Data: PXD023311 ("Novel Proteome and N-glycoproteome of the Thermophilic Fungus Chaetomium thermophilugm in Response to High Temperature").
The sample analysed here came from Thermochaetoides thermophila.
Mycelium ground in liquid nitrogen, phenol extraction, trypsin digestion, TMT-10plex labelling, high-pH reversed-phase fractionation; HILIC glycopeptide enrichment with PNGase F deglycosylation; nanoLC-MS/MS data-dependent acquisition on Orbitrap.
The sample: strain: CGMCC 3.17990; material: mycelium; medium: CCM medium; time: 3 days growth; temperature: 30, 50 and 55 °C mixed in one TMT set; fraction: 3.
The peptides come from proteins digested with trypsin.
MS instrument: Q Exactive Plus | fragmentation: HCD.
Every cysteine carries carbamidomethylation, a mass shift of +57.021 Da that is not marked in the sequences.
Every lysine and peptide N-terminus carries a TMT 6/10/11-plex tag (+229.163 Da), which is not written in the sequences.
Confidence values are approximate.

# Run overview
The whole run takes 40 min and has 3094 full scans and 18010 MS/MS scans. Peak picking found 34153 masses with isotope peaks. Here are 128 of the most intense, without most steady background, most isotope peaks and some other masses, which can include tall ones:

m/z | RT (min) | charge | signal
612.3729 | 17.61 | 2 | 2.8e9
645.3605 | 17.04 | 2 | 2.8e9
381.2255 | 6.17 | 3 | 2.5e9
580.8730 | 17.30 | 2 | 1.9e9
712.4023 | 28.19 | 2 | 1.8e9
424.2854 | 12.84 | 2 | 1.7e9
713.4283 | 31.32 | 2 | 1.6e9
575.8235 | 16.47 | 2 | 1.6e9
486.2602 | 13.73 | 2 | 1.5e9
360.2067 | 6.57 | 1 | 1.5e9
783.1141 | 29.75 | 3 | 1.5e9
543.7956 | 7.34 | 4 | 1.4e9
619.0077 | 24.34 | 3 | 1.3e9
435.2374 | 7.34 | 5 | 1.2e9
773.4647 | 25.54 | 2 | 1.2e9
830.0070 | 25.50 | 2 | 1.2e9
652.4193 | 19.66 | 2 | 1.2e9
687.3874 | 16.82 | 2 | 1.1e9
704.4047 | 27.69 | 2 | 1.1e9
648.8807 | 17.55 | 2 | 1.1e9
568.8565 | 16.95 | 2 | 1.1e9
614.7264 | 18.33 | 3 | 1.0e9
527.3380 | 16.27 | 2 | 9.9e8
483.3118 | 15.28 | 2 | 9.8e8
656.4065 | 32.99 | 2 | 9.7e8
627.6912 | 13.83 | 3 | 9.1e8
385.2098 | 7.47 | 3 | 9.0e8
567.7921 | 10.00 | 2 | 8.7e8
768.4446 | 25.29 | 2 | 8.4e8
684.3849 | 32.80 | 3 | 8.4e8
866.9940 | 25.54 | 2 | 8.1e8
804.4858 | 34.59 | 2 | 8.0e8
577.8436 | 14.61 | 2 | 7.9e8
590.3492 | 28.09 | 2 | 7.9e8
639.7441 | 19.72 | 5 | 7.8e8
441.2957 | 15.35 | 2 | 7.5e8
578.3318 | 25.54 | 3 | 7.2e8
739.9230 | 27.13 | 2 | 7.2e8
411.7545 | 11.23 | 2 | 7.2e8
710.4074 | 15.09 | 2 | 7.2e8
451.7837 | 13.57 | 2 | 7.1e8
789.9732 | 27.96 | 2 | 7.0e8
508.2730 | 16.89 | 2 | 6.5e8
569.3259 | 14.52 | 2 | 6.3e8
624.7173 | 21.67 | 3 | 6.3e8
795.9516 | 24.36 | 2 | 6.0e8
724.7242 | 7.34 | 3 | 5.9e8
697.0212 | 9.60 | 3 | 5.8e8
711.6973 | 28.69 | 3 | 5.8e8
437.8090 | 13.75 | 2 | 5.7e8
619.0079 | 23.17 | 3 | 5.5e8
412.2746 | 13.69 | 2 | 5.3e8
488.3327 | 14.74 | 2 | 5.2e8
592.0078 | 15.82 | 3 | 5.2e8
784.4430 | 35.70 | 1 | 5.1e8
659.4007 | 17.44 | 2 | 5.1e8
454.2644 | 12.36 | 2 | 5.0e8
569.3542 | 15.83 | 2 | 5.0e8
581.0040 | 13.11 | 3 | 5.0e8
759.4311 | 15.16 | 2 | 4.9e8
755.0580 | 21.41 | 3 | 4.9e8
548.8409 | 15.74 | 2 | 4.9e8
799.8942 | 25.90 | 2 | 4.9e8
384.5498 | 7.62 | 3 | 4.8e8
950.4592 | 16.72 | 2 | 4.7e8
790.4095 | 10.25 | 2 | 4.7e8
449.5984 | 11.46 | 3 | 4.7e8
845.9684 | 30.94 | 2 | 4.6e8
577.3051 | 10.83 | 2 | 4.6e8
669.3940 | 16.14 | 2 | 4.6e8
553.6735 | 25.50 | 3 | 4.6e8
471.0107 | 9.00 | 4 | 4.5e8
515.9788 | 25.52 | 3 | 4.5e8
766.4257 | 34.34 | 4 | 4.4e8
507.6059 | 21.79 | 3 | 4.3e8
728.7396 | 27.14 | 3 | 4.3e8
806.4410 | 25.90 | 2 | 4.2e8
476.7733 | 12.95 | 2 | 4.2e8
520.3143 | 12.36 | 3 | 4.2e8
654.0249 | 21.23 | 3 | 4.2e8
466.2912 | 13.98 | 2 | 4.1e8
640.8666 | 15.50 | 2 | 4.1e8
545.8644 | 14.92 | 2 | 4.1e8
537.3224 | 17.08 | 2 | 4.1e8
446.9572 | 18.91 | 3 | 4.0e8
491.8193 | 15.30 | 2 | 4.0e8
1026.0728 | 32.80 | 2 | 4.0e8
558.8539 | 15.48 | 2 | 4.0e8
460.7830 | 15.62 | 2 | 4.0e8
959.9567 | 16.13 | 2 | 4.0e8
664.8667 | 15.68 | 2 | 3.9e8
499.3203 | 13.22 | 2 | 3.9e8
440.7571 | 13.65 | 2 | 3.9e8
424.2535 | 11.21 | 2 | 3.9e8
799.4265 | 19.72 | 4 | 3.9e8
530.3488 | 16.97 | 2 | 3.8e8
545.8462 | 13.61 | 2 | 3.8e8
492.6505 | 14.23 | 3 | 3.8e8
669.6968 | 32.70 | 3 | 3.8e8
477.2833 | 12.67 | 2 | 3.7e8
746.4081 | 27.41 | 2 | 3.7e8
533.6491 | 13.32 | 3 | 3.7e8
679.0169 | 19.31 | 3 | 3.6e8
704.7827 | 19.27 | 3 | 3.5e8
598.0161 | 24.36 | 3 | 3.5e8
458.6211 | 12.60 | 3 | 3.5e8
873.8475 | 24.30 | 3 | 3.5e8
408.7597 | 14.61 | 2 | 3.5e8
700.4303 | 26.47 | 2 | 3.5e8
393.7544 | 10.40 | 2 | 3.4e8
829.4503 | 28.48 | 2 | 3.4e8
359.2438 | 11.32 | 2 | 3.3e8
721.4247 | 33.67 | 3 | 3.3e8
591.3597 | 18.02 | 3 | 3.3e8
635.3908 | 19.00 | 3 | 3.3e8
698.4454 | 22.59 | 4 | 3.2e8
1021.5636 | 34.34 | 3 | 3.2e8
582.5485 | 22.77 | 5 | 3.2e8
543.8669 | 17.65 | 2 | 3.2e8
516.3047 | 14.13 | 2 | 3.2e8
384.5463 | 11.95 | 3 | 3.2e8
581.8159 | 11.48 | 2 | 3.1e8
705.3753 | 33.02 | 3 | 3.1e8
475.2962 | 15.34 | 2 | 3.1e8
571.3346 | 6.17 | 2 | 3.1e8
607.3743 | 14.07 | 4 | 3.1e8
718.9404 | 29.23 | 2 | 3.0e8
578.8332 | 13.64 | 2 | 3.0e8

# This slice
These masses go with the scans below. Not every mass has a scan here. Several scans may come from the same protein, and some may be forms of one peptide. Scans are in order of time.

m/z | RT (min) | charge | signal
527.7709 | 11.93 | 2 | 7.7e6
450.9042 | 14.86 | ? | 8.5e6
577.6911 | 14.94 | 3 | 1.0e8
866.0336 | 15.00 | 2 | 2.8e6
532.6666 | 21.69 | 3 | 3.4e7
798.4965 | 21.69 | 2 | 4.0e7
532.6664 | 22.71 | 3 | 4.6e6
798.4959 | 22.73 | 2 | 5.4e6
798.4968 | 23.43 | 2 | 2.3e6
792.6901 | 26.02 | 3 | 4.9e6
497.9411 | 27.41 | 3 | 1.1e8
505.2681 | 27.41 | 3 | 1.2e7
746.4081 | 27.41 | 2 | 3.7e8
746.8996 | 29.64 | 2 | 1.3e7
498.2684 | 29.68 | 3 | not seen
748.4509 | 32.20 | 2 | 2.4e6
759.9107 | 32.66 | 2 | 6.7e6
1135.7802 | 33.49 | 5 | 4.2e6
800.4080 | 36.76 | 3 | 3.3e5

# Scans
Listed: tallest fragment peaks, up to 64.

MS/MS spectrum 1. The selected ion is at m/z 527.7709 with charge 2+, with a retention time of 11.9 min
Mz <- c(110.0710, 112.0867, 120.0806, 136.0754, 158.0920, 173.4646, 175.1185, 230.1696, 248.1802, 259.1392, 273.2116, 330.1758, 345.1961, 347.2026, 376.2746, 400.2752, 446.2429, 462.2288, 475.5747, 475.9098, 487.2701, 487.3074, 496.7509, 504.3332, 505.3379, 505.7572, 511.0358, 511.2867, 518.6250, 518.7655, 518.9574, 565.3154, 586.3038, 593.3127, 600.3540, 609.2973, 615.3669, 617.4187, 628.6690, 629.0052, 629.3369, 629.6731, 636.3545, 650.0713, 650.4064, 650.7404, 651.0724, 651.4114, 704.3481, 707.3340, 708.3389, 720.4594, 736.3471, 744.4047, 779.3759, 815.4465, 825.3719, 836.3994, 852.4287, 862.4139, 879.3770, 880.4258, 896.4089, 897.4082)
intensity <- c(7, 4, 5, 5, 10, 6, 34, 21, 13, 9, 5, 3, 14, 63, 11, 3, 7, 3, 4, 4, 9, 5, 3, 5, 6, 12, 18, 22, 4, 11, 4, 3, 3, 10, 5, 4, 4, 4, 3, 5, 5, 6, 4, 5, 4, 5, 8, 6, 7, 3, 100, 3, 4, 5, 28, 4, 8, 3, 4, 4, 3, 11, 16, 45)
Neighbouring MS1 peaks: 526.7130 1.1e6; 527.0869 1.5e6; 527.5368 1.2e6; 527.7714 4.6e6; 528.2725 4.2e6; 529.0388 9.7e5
Top candidate: DTFDATR
Chance of being right: 99%
Protein: Zinc finger domain-containing protein (CTHT_0030290, G0S3Q9, Chaetomium thermophilum)
Fragment annotation: immonium R-17 at 112.09; immonium F at 120.08; y1-17 at 158.09; y1 at 175.12; tag ion at 230.17; y2-17 at 259.14; y3-17 at 330.18; b1 at 345.20; y3 at 347.20; b2 at 446.24; y4 at 462.23; prec-18^2 at 518.77; a3 at 565.32; b3 at 593.31; y5 at 609.30; b4 at 708.34; b5 at 779.38; a6 at 852.43; b6-18 at 862.41; b6 at 880.43

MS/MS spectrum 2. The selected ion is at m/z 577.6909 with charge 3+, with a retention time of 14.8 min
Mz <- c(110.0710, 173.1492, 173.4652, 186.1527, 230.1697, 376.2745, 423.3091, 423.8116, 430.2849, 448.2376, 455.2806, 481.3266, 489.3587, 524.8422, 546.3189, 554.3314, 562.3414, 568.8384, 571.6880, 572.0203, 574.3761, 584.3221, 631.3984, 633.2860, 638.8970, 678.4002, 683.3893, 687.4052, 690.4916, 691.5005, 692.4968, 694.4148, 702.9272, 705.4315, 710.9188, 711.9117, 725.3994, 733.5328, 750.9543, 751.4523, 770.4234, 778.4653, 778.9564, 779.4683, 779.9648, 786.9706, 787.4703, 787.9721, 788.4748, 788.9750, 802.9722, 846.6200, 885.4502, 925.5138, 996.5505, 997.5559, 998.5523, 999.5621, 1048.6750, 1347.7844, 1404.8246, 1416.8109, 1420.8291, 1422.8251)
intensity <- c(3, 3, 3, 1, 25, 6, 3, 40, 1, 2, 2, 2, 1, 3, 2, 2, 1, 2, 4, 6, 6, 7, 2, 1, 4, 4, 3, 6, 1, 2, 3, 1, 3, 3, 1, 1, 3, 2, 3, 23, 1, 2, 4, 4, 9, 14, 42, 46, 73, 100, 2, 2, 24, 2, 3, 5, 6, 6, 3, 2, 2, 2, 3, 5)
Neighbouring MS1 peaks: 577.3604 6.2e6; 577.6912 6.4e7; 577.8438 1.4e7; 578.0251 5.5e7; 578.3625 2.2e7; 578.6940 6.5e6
Top candidate: PQEVSDIKK
Chance of being right: 99%
Protein: 60S ribosomal protein L38-like protein (CTHT_0065470, G0SG89, Chaetomium thermophilum)
Fragment annotation: tag ion at 230.17; y1 at 376.27; y3^2 at 423.81; b2 at 455.28; y4^2 at 481.33; y5^2 at 524.84; prec-18^3 at 571.69; prec-17^3 at 572.02; y6^2 at 574.38; b3 at 584.32; y7^2 at 638.90; b8^2 at 678.40; b4 at 683.39; y8-17^2 at 694.41; y8^2 at 702.93; y2 at 733.53; b5 at 770.42; y3 at 846.62; b6 at 885.45; y5 at 1048.68

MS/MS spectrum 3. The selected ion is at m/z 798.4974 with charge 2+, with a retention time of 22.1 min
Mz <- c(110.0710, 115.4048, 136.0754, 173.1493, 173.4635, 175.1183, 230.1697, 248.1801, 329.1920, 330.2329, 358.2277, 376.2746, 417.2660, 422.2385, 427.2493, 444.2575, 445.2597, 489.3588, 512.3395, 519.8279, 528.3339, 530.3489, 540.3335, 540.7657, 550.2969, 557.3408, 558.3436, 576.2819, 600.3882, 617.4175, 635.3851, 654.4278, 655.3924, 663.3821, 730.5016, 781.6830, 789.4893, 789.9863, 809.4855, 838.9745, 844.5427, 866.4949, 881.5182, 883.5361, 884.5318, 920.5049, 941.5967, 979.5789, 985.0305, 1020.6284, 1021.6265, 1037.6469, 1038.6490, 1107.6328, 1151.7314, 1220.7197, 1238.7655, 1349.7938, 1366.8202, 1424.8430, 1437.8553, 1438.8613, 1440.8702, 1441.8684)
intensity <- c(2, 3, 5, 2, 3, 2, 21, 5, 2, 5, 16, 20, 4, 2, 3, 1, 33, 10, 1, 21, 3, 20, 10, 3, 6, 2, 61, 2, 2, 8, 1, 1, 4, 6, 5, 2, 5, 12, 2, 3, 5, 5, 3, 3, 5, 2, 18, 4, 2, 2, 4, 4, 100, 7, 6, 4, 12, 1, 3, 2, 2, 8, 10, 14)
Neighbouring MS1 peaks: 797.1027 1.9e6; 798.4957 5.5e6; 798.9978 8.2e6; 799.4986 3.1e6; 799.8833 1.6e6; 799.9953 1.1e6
Top candidate: QSLPPNLQIK
Chance of being right: 99%
Protein: 60S ribosomal protein L38-like protein (CTHT_0065470, G0SG89, Chaetomium thermophilum)
Fragment annotation: tag ion at 230.17; a1 at 330.23; b1 at 358.23; y1 at 376.27; a2 at 417.27; int. LPPN at 422.24; b2-18 at 427.25; b2 at 445.26; y2 at 489.36; y7^2 at 519.83; a3 at 530.35; b3-18 at 540.33; int. PPNLQ at 550.30; b3 at 558.34; y3-17 at 600.39; y3 at 617.42; b4 at 655.39; int. PPNLQI at 663.38; y4 at 730.50; prec-18^2 at 789.49; prec-17^2 at 789.99; y5 at 844.54; b6 at 866.49; y6 at 941.60; b7 at 979.58; y7-17 at 1021.63; y7 at 1038.65; b8 at 1107.63; y8 at 1151.73; b9 at 1220.72; y9 at 1238.77

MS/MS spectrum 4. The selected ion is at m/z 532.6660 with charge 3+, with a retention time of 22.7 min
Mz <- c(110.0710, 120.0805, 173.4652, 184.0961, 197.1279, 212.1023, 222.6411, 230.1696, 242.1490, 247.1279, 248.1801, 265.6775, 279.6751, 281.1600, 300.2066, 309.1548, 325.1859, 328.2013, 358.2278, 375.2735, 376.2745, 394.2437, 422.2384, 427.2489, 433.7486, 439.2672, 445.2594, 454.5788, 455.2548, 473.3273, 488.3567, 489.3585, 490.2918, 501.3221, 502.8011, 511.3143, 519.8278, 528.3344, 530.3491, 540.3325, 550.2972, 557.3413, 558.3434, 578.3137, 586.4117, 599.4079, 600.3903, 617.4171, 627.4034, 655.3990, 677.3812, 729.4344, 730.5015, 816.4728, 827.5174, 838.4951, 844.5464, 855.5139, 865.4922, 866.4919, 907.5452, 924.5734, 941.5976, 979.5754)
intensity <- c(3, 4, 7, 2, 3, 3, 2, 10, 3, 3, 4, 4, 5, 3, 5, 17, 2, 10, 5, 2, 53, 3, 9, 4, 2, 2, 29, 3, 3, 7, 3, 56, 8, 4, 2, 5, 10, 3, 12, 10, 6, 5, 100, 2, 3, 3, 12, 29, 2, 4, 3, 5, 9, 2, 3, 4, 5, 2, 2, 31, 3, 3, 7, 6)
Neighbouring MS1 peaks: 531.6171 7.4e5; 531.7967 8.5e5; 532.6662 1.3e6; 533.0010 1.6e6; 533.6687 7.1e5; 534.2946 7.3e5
The same neutral mass as scan 3, in a different charge state. The peaks in common include scan 3's b7, y1, y2, y3, y4, y5, y6 and y7^2.
Top candidate: QSLPPNLQIK
Chance of being right: 99%
Protein: 60S ribosomal protein L38-like protein (CTHT_0065470, G0SG89, Chaetomium thermophilum)
Fragment annotation: int. PN at 212.10; tag ion at 230.17; int. LQ at 242.15; int. PPN at 309.15; int. PNL at 325.19; b1 at 358.23; y1 at 376.27; int. LPPN at 422.24; b2-18 at 427.25; b2 at 445.26; y2 at 489.36; y7-17^2 at 511.31; y7^2 at 519.83; a3 at 530.35; b3-18 at 540.33; int. PPNLQ at 550.30; b3 at 558.34; y3-18 at 599.41; y3-17 at 600.39; y3 at 617.42; a4 at 627.40; b4 at 655.40; y4 at 730.50; y5-17 at 827.52; a6 at 838.50; y5 at 844.55; b6 at 866.49; y6-17 at 924.57; y6 at 941.60; b7 at 979.58

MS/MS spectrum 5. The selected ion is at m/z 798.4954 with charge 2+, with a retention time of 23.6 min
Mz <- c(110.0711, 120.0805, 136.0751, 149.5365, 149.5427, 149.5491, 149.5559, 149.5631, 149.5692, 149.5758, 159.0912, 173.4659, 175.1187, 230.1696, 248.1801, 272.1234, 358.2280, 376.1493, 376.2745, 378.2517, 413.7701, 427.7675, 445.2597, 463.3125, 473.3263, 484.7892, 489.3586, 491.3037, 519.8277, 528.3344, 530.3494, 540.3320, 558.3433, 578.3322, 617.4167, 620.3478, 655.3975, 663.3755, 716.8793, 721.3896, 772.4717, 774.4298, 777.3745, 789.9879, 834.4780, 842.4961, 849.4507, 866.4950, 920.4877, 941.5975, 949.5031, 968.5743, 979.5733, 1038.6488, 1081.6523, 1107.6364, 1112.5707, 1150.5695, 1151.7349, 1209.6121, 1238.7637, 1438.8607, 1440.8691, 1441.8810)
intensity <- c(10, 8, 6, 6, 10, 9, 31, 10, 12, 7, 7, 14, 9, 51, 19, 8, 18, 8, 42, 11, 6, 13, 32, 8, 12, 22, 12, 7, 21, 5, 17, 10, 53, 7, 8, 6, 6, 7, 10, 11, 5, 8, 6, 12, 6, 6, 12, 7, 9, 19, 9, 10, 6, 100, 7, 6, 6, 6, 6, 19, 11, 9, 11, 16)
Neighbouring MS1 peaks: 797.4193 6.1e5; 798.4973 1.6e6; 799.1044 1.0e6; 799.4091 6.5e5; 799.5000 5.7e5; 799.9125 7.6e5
The same neutral mass as scan 4, in a different charge state. The peaks in common include scan 4's b4, b6, b7, y1, y2, y3, y6 and y7^2.
Top candidate: QSLPPNLQIK
Chance of being right: 99%
Protein: 60S ribosomal protein L38-like protein (CTHT_0065470, G0SG89, Chaetomium thermophilum)
Fragment annotation: tag ion at 230.17; b1 at 358.23; y1 at 376.27; b2 at 445.26; y2 at 489.36; y7^2 at 519.83; a3 at 530.35; b3-18 at 540.33; b3 at 558.34; y3 at 617.42; b4 at 655.40; prec-17^2 at 789.99; b6 at 866.50; y6 at 941.60; b7 at 979.57; y7 at 1038.65; b8 at 1107.64; y8 at 1151.73; y9 at 1238.76

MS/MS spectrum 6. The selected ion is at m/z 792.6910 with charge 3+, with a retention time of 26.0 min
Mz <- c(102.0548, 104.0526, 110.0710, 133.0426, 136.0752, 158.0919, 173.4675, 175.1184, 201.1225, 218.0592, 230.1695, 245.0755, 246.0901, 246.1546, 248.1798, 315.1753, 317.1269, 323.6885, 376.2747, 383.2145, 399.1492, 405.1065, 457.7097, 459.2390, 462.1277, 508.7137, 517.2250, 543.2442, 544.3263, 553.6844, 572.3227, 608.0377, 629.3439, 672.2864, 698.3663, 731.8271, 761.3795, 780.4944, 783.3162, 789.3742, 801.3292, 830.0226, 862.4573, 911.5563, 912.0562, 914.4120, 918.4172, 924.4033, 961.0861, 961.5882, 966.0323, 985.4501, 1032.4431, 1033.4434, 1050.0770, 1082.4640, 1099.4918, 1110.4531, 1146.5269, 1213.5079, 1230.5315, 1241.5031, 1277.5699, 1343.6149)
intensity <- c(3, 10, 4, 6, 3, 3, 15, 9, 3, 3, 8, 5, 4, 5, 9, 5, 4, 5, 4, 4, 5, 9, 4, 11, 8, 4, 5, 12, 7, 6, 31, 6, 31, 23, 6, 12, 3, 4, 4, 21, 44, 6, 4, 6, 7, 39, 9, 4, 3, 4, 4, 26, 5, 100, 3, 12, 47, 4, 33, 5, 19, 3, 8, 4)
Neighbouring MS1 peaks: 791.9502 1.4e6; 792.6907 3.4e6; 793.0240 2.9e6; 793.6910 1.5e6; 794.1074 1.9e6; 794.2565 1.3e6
Top candidate: DNIGCEDLMNALEECHAR
Chance of being right: 99%
Protein: COX assembly mitochondrial protein (CTHT_0053920, G0SBK6, Chaetomium thermophilum)
Fragment annotation: immonium E at 102.05; immonium M at 104.05; immonium H at 110.07; immonium C(cam) at 133.04; y1-17 at 158.09; y1 at 175.12; int. GC at 218.06; tag ion at 230.17; int. ED at 245.08; int. MN at 246.09; y2 at 246.15; int. MNA at 317.13; y3 at 383.21; int. CED at 405.11; y7^2 at 457.71; b2 at 459.24; int. GCED at 462.13; y4 at 543.24; a3 at 544.33; b3 at 572.32; b4 at 629.34; y5 at 672.29; a5 at 761.38; y6-18 at 783.32; b5 at 789.37; y6 at 801.33; y7 at 914.41; b6 at 918.42; y8 at 985.45; b7 at 1033.44; y9-17 at 1082.46; y9 at 1099.49; b8 at 1146.53; y10-17 at 1213.51; y10 at 1230.53; b9 at 1277.57; y11 at 1343.61

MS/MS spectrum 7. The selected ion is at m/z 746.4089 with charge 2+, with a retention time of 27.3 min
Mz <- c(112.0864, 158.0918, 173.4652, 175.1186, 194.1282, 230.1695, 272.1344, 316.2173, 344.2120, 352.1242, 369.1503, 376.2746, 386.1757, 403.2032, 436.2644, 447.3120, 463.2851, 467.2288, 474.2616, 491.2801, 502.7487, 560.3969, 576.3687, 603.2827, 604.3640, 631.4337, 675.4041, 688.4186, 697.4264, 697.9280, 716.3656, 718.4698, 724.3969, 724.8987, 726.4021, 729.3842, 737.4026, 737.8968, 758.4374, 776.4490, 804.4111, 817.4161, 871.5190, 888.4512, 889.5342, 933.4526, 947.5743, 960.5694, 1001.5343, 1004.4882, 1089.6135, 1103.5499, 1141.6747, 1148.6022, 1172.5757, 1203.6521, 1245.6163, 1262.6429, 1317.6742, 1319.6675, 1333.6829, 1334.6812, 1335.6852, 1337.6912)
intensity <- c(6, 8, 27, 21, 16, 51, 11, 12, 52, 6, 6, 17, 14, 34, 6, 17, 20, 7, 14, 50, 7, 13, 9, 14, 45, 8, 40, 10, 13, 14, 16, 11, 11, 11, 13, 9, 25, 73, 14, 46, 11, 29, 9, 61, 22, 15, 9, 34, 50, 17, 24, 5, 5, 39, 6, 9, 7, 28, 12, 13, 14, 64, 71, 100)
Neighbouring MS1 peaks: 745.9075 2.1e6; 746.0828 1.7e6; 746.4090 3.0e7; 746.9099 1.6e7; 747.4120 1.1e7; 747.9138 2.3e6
Top candidate: NFLATLAENNR
Chance of being right: 99%
Protein: ATP synthase subunit 5, mitochondrial (CTHT_0005850, G0RY90, Chaetomium thermophilum)
Fragment annotation: immonium R-17 at 112.09; y1-17 at 158.09; y1 at 175.12; tag ion at 230.17; y2-17 at 272.13; a1 at 316.22; b1 at 344.21; y3-17 at 386.18; y3 at 403.20; a2 at 463.29; b2 at 491.28; a3 at 576.37; y5 at 603.28; b3 at 604.36; b4 at 675.40; y6 at 716.37; prec-18^2 at 737.40; prec-17^2 at 737.90; b5-18 at 758.44; b5 at 776.45; y7 at 817.42; b6-18 at 871.52; y8 at 888.45; b6 at 889.53; b7 at 960.57; y9 at 1001.53; b8 at 1089.61; y10 at 1148.60; b9 at 1203.65

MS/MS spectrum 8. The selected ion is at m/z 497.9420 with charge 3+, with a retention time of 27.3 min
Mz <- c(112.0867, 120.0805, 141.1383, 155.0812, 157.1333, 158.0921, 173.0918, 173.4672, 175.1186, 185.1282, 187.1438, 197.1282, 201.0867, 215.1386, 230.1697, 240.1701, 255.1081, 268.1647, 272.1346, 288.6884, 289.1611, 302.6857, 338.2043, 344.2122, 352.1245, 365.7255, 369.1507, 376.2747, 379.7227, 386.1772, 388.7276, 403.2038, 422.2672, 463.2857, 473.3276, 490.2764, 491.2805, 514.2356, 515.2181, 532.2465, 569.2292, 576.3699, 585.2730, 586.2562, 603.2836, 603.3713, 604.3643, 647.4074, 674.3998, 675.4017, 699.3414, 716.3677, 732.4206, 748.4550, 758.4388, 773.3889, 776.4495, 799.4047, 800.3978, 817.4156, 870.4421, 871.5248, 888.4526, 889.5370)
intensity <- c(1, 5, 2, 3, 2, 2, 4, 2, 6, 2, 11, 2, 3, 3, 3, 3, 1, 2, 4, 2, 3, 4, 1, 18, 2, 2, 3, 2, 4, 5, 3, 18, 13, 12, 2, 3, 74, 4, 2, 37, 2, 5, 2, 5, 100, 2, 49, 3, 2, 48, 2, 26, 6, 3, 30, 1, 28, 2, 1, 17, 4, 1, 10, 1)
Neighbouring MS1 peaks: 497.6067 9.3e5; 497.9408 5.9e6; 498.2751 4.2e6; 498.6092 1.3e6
Same neutral mass as scan 7, in a different charge state and at about the same time. The peaks in common include scan 7's b5, b6, y1, y3, y5, y6, y7 and y8.
Top candidate: NFLATLAENNR
Chance of being right: 99%
Protein: ATP synthase subunit 5, mitochondrial (CTHT_0005850, G0RY90, Chaetomium thermophilum)
Fragment annotation: immonium R-17 at 112.09; immonium F at 120.08; int. AT-18 at 155.08; int. LA-28 at 157.13; y1-17 at 158.09; int. AT at 173.09; y1 at 175.12; int. LA at 185.13; int. TL-28 at 187.14; int. TL-18 at 197.13; int. AE at 201.09; int. TL at 215.14; tag ion at 230.17; y2-17 at 272.13; y2 at 289.16; b1 at 344.21; y3-17 at 386.18; y3 at 403.20; a2 at 463.29; b2 at 491.28; y4-18 at 514.24; y4-17 at 515.22; y4 at 532.25; a3 at 576.37; y5-18 at 585.27; y5-17 at 586.26; y5 at 603.28; b3 at 604.36; a4 at 647.41; b4 at 675.40; y6-17 at 699.34; y6 at 716.37; a5 at 748.46; b5-18 at 758.44; b5 at 776.45; y7-18 at 799.40; y7 at 817.42; y8-18 at 870.44; b6-18 at 871.52; y8 at 888.45; b6 at 889.54

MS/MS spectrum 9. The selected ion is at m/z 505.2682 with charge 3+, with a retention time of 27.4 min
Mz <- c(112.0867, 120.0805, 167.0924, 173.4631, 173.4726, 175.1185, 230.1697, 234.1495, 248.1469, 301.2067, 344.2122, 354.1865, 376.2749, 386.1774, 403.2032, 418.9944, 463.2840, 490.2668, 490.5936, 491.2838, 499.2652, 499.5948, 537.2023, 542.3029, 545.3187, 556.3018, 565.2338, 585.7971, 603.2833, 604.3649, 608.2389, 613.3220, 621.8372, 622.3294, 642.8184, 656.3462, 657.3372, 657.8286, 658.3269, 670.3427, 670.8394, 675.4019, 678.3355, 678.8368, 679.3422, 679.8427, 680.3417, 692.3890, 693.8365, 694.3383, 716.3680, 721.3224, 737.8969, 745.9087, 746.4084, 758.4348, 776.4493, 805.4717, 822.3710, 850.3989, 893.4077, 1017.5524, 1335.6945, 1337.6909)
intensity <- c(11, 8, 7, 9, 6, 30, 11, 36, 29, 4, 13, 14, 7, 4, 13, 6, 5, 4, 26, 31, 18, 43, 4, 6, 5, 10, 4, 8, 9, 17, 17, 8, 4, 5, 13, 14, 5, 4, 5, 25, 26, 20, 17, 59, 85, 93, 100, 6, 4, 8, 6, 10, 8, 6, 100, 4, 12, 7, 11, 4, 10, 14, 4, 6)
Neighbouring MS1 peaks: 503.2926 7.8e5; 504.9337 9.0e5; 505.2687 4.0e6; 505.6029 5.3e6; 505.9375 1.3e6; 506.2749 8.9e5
Compared with scan 8, this peptide measures about 21.98 Da heavier. Recurring here: that scan's b1, b2, b3, b4, b5, y1 and y3.
Top candidate: NFLATLAENNR with a sodium ion in place of a proton (+21.982 Da) (unlocalised)
Chance of being right: 90%
Protein: ATP synthase subunit 5, mitochondrial (CTHT_0005850, G0RY90, Chaetomium thermophilum)
Fragment annotation: immonium R-17 at 112.09; immonium F at 120.08; y1 at 175.12; tag ion at 230.17; b1 at 344.21; y3-17 at 386.18; y3 at 403.20; a2 at 463.28; b2 at 491.28; prec-18^3 at 499.27; prec-17^3 at 499.59; y4-17 at 537.20; y10^2 at 585.80; b3 at 604.36; y5-17 at 608.24; b4 at 675.40; y6-17 at 721.32; b5-18 at 758.43; b5 at 776.45; y7-17 at 822.37; y8-17 at 893.41

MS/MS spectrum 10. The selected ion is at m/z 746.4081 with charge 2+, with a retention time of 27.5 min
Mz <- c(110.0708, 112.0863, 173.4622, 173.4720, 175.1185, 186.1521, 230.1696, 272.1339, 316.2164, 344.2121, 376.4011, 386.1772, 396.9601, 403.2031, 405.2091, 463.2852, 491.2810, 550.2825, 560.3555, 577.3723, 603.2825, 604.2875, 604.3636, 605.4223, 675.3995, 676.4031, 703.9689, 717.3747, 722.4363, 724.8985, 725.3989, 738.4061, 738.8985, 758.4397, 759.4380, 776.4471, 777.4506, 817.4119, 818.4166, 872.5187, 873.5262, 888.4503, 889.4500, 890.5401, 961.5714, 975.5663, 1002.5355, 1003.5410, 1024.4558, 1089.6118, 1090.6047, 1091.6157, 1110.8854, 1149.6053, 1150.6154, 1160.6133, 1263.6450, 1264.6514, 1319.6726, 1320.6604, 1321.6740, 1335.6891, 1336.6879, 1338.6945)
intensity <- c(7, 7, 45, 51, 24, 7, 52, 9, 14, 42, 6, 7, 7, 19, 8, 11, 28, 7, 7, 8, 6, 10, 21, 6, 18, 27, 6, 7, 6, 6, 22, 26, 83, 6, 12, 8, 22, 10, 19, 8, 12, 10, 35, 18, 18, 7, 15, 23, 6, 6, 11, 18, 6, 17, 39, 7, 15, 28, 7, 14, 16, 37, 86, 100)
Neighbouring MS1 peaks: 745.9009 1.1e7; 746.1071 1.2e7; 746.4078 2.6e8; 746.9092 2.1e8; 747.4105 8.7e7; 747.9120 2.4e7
Same precursor as scan 7 and at about the same time. Shared peaks include that scan's b4, b5, b8, y1, y3, y5, y7 and y8.
Top candidate: NFLATLAENNR
Chance of being right: 99%
Protein: ATP synthase subunit 5, mitochondrial (CTHT_0005850, G0RY90, Chaetomium thermophilum)
Fragment annotation: immonium R-17 at 112.09; y1 at 175.12; tag ion at 230.17; y2-17 at 272.13; a1 at 316.22; b1 at 344.21; y3-17 at 386.18; y3 at 403.20; a2 at 463.29; b2 at 491.28; y5 at 603.28; b3 at 604.36; b4 at 675.40; b5-18 at 758.44; b5 at 776.45; y7 at 817.41; y8 at 888.45; b8 at 1089.61

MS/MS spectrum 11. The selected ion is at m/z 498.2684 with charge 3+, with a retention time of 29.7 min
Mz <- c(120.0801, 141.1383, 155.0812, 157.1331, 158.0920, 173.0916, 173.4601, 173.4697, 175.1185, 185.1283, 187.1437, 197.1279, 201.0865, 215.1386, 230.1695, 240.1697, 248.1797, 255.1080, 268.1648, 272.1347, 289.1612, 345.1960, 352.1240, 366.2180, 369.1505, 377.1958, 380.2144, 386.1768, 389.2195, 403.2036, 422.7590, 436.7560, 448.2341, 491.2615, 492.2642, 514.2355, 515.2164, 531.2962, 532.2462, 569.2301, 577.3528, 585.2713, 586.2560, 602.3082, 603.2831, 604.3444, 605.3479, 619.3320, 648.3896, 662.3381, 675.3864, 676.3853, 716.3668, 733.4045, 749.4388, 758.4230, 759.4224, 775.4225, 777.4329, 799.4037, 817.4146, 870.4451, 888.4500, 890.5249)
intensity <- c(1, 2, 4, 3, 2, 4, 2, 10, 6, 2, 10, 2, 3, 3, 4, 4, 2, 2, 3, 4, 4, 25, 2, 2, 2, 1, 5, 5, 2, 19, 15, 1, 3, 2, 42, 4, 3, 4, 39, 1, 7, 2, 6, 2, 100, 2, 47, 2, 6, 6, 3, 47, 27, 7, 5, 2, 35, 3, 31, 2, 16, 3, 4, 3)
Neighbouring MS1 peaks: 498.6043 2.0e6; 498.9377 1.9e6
Against scan 8, the neutral mass is about 0.98 Da heavier. Recurring here: that scan's y1, y2, y3, y4, y5, y6, y7 and y8. Moved by the same mass: that scan's b1 to 345.20, b2 to 492.26, b3 to 605.35, b4 to 676.39, b5 to 777.43.
Top candidate: N(+0.98)FLATLAENNR
Chance of being right: 99%
Protein: ATP synthase subunit 5, mitochondrial (CTHT_0005850, G0RY90, Chaetomium thermophilum)
Fragment annotation: immonium F at 120.08; int. AT-18 at 155.08; int. LA-28 at 157.13; y1-17 at 158.09; int. AT at 173.09; y1 at 175.12; int. LA at 185.13; int. TL-28 at 187.14; int. TL-18 at 197.13; int. AE at 201.09; int. TL at 215.14; tag ion at 230.17; y2-17 at 272.13; y2 at 289.16; b1 at 345.20; y3-17 at 386.18; y3 at 403.20; b2 at 492.26; y4-18 at 514.24; y4-17 at 515.22; y4 at 532.25; a3 at 577.35; y5-18 at 585.27; y5-17 at 586.26; y5 at 603.28; b3 at 605.35; a4 at 648.39; b4 at 676.39; y6 at 716.37; a5 at 749.44; b5-18 at 759.42; b5 at 777.43; y7-18 at 799.40; y7 at 817.41; y8-18 at 870.45; y8 at 888.45; b6 at 890.52

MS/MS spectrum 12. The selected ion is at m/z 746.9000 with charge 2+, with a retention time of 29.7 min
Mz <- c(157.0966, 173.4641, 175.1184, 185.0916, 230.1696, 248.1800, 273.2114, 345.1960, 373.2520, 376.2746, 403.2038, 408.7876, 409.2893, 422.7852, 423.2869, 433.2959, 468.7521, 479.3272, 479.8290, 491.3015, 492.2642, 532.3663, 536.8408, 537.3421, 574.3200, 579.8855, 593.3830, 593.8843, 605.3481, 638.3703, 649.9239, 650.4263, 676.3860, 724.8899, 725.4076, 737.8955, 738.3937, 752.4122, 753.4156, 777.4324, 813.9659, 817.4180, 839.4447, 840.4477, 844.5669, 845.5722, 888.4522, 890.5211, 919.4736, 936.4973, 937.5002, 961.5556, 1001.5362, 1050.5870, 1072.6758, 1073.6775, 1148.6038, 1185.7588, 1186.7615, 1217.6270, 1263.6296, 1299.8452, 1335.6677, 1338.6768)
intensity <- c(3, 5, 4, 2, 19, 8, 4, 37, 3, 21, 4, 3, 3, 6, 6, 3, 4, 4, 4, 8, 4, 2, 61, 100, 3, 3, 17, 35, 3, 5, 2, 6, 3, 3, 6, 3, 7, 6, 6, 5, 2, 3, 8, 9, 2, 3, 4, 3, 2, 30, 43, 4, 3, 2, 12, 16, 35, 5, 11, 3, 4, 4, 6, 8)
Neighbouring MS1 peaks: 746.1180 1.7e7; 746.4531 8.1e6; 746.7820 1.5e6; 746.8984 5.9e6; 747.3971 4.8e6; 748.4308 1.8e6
The same neutral mass as scan 11, in a different charge state and at about the same time. The peaks in common include that scan's b3, b4, b5, b6, y1, y3, y7 and y8.
Top candidate: N(+0.98)FLATLAENNR
Chance of being right: 99%
Protein: ATP synthase subunit 5, mitochondrial (CTHT_0005850, G0RY90, Chaetomium thermophilum)
Fragment annotation: y1 at 175.12; tag ion at 230.17; b1 at 345.20; y3 at 403.20; b2 at 492.26; b3 at 605.35; b4 at 676.39; prec-18^2 at 737.90; prec-17^2 at 738.39; b5 at 777.43; y7 at 817.42; y8 at 888.45; b6 at 890.52; b7 at 961.56; y9 at 1001.54; y10 at 1148.60

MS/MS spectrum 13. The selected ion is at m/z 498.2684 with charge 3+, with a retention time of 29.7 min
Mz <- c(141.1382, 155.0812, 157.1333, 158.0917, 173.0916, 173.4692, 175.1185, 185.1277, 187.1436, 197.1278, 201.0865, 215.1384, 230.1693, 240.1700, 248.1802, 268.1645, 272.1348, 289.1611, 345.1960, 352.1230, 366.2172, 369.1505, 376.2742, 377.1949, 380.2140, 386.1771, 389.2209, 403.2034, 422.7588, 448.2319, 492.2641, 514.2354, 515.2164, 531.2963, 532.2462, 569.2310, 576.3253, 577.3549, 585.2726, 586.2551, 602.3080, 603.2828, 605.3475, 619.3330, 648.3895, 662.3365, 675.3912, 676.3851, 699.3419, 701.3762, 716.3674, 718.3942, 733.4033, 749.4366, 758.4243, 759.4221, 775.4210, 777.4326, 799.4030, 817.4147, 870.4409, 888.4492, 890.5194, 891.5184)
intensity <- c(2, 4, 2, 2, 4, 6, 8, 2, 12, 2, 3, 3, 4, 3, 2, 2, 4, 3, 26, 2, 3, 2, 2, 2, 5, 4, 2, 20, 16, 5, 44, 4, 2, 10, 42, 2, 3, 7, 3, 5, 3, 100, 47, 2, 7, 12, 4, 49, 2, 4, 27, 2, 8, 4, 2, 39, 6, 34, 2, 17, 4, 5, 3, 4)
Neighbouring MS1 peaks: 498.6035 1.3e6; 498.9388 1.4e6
The same precursor as scan 11 and at about the same time. The peaks in common include that scan's y1, y2, y3, y4, y5, y6, y7 and y8.
Top candidate: N(+0.98)FLATLAENNR
Chance of being right: 99%
Protein: ATP synthase subunit 5, mitochondrial (CTHT_0005850, G0RY90, Chaetomium thermophilum)
Fragment annotation: int. AT-18 at 155.08; int. LA-28 at 157.13; y1-17 at 158.09; int. AT at 173.09; y1 at 175.12; int. LA at 185.13; int. TL-28 at 187.14; int. TL-18 at 197.13; int. AE at 201.09; int. TL at 215.14; tag ion at 230.17; y2-17 at 272.13; y2 at 289.16; b1 at 345.20; y3-17 at 386.18; y3 at 403.20; b2 at 492.26; y4-18 at 514.24; y4-17 at 515.22; y4 at 532.25; a3 at 577.35; y5-18 at 585.27; y5-17 at 586.26; y5 at 603.28; b3 at 605.35; a4 at 648.39; b4 at 676.39; y6-17 at 699.34; y6 at 716.37; a5 at 749.44; b5-18 at 759.42; b5 at 777.43; y7-18 at 799.40; y7 at 817.41; y8-18 at 870.44; y8 at 888.45; b6 at 890.52

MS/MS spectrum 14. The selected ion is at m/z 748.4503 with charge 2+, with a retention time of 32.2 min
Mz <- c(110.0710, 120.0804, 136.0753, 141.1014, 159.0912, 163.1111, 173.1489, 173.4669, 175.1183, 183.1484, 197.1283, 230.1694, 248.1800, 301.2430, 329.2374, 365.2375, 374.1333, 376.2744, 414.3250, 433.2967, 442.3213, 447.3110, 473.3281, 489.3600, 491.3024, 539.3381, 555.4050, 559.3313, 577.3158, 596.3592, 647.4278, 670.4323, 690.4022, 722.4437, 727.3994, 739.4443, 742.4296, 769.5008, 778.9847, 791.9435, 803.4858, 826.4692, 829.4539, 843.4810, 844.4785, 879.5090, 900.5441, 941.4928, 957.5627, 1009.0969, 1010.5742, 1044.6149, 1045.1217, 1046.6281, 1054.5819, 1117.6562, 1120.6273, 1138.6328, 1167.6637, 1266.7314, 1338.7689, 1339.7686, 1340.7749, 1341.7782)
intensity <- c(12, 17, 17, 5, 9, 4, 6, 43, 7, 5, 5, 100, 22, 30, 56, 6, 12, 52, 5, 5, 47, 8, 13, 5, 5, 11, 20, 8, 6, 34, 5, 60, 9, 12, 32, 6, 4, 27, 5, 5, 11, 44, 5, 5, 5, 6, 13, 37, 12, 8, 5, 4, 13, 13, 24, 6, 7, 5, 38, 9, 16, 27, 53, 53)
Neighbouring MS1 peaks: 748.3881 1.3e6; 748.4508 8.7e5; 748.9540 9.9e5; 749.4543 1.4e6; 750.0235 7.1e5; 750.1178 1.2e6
Top candidate: VLIDVMGYK
Chance of being right: 99%
Protein: AAA+ ATPase domain-containing protein (CTHT_0007730, G0RYS5, Chaetomium thermophilum)
Fragment annotation: immonium Y at 136.08; tag ion at 230.17; a1 at 301.24; b1 at 329.24; y1 at 376.27; a2 at 414.33; b2 at 442.32; y2 at 539.34; b3 at 555.41; y3 at 596.36; b4 at 670.43; y4 at 727.40; prec-18^2 at 739.44; b5 at 769.50; y5 at 826.47; b6 at 900.54; y6 at 941.49; b7 at 957.56; y7 at 1054.58; b8 at 1120.63; y8 at 1167.66

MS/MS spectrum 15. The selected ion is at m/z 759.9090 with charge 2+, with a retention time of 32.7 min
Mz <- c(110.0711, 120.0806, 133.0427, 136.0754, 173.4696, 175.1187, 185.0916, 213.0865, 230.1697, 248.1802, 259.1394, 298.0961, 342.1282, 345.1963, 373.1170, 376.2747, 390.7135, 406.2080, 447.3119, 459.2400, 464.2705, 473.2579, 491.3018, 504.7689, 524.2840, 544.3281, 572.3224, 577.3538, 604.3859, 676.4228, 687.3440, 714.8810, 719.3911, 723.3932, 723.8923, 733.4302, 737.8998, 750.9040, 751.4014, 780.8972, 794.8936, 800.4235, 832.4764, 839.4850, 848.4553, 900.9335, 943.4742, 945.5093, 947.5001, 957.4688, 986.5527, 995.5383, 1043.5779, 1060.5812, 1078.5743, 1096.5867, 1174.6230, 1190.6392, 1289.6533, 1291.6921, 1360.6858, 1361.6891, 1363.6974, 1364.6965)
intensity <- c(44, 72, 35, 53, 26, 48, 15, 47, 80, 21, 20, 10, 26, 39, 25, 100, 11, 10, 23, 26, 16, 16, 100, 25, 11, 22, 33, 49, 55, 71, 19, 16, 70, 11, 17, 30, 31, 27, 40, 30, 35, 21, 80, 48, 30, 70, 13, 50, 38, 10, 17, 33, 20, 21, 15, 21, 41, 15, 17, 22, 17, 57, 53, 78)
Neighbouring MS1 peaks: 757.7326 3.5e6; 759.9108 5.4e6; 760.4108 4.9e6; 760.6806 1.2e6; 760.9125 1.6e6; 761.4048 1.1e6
Top candidate: DNLFLYTFTR
Chance of being right: 99%
Protein: Protein-lysine N-methyltransferase EFM6 (EFM6, G0SD92, Chaetomium thermophilum)
Fragment annotation: immonium F at 120.08; immonium Y at 136.08; y1 at 175.12; tag ion at 230.17; y2-17 at 259.14; b1 at 345.20; y3-17 at 406.21; b2 at 459.24; y4 at 524.28; a3 at 544.33; b3 at 572.32; y5 at 687.34; b4 at 719.39; prec-18^2 at 750.90; prec-17^2 at 751.40; y6 at 800.42; b5 at 832.48; y7 at 947.50; b6 at 995.54; y8 at 1060.58; b7-18 at 1078.57; b7 at 1096.59; y9 at 1174.62

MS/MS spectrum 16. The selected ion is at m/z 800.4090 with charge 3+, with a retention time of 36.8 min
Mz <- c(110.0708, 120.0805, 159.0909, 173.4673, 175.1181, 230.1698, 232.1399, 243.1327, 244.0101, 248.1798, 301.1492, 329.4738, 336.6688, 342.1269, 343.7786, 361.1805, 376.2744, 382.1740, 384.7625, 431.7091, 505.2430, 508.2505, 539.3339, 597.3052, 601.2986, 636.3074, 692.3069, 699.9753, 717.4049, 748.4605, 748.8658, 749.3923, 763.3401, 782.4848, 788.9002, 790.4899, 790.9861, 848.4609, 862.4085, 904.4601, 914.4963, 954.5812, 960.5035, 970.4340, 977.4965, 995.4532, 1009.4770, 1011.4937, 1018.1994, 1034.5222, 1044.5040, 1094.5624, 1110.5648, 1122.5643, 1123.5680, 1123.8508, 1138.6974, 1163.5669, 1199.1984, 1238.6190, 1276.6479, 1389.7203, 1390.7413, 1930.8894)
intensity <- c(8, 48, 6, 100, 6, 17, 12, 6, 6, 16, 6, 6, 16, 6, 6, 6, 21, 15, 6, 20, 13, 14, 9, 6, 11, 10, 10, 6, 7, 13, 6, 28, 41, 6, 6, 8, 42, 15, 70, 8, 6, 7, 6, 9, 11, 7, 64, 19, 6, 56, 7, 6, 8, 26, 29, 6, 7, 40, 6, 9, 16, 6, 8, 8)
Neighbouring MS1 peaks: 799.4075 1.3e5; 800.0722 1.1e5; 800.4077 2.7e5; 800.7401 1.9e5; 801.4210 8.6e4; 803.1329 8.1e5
Top candidate: MGNCAVFLIEGEVLQFEGR via the M+1 peak
Chance of being right: 99%
Protein: AAA+ ATPase domain-containing protein (CTHT_0007730, G0RYS5, Chaetomium thermophilum)
Fragment annotation: immonium F at 120.08; y1 at 175.12; tag ion at 230.17; y2 at 232.14; int. IE at 243.13; y3 at 361.18; y4 at 508.25; y5 at 636.31; b4 at 692.31; y6 at 749.39; b5 at 763.34; y7 at 848.46; b6 at 862.41; y8 at 977.50; b7 at 1009.48; y9 at 1034.52; a8 at 1094.56; b8 at 1122.56; b8 13C at 1123.57; y10 at 1163.57; y11 at 1276.65; y12 at 1389.72

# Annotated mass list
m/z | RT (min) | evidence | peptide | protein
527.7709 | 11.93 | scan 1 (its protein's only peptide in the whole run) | DTFDATR | Zinc finger domain-containing protein (G0S3Q9) (rests on one peptide)
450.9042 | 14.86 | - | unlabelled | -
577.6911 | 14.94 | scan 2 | PQEVSDIKK | 60S ribosomal protein L38-like protein (G0SG89)
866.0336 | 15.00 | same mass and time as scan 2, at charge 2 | PQEVSDIKK | 60S ribosomal protein L38-like protein (G0SG89)
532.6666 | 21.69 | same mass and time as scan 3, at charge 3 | QSLPPNLQIK | 60S ribosomal protein L38-like protein (G0SG89)
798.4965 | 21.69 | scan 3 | QSLPPNLQIK | 60S ribosomal protein L38-like protein (G0SG89)
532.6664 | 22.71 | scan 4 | QSLPPNLQIK | 60S ribosomal protein L38-like protein (G0SG89)
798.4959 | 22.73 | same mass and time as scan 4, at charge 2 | QSLPPNLQIK | 60S ribosomal protein L38-like protein (G0SG89)
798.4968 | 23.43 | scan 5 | QSLPPNLQIK | 60S ribosomal protein L38-like protein (G0SG89)
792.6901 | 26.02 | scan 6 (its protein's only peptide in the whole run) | DNIGCEDLMNALEECHAR | COX assembly mitochondrial protein (G0SBK6) (rests on one peptide)
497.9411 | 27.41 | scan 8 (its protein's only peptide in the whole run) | NFLATLAENNR | ATP synthase subunit 5, mitochondrial (G0RY90) (rests on one peptide)
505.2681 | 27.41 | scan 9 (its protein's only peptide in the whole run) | NFLATLAENNR + a sodium ion in place of a proton (+21.982 Da) (site open) | ATP synthase subunit 5, mitochondrial (G0RY90) (rests on one peptide)
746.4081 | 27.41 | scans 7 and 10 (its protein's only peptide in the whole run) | NFLATLAENNR | ATP synthase subunit 5, mitochondrial (G0RY90) (rests on one peptide)
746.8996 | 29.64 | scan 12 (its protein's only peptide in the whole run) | N(+0.98)FLATLAENNR | ATP synthase subunit 5, mitochondrial (G0RY90) (rests on one peptide)
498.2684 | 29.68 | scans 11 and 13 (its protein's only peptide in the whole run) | N(+0.98)FLATLAENNR | ATP synthase subunit 5, mitochondrial (G0RY90) (rests on one peptide)
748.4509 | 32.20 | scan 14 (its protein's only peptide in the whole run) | VLIDVMGYK | AAA+ ATPase domain-containing protein (G0RYS5) (rests on one peptide)
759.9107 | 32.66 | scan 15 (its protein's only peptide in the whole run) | DNLFLYTFTR | EFM6 (rests on one peptide)
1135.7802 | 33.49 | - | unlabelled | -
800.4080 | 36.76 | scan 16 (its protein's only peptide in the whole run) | MGNCAVFLIEGEVLQFEGR via the M+1 peak | AAA+ ATPase domain-containing protein (G0RYS5) (rests on one peptide)

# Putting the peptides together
- Scans 2, 3, 4 and 5: 2 peptides of 60S ribosomal protein L38-like protein (CTHT_0065470, G0SG89, Chaetomium thermophilum). These scans cover residues 2-10 and 73-82 of its 94 residues.
- Scans 14 and 16: 2 peptides of AAA+ ATPase domain-containing protein (CTHT_0007730, G0RYS5, Chaetomium thermophilum). These scans cover residues 210-228 and 308-316 of its 733 residues.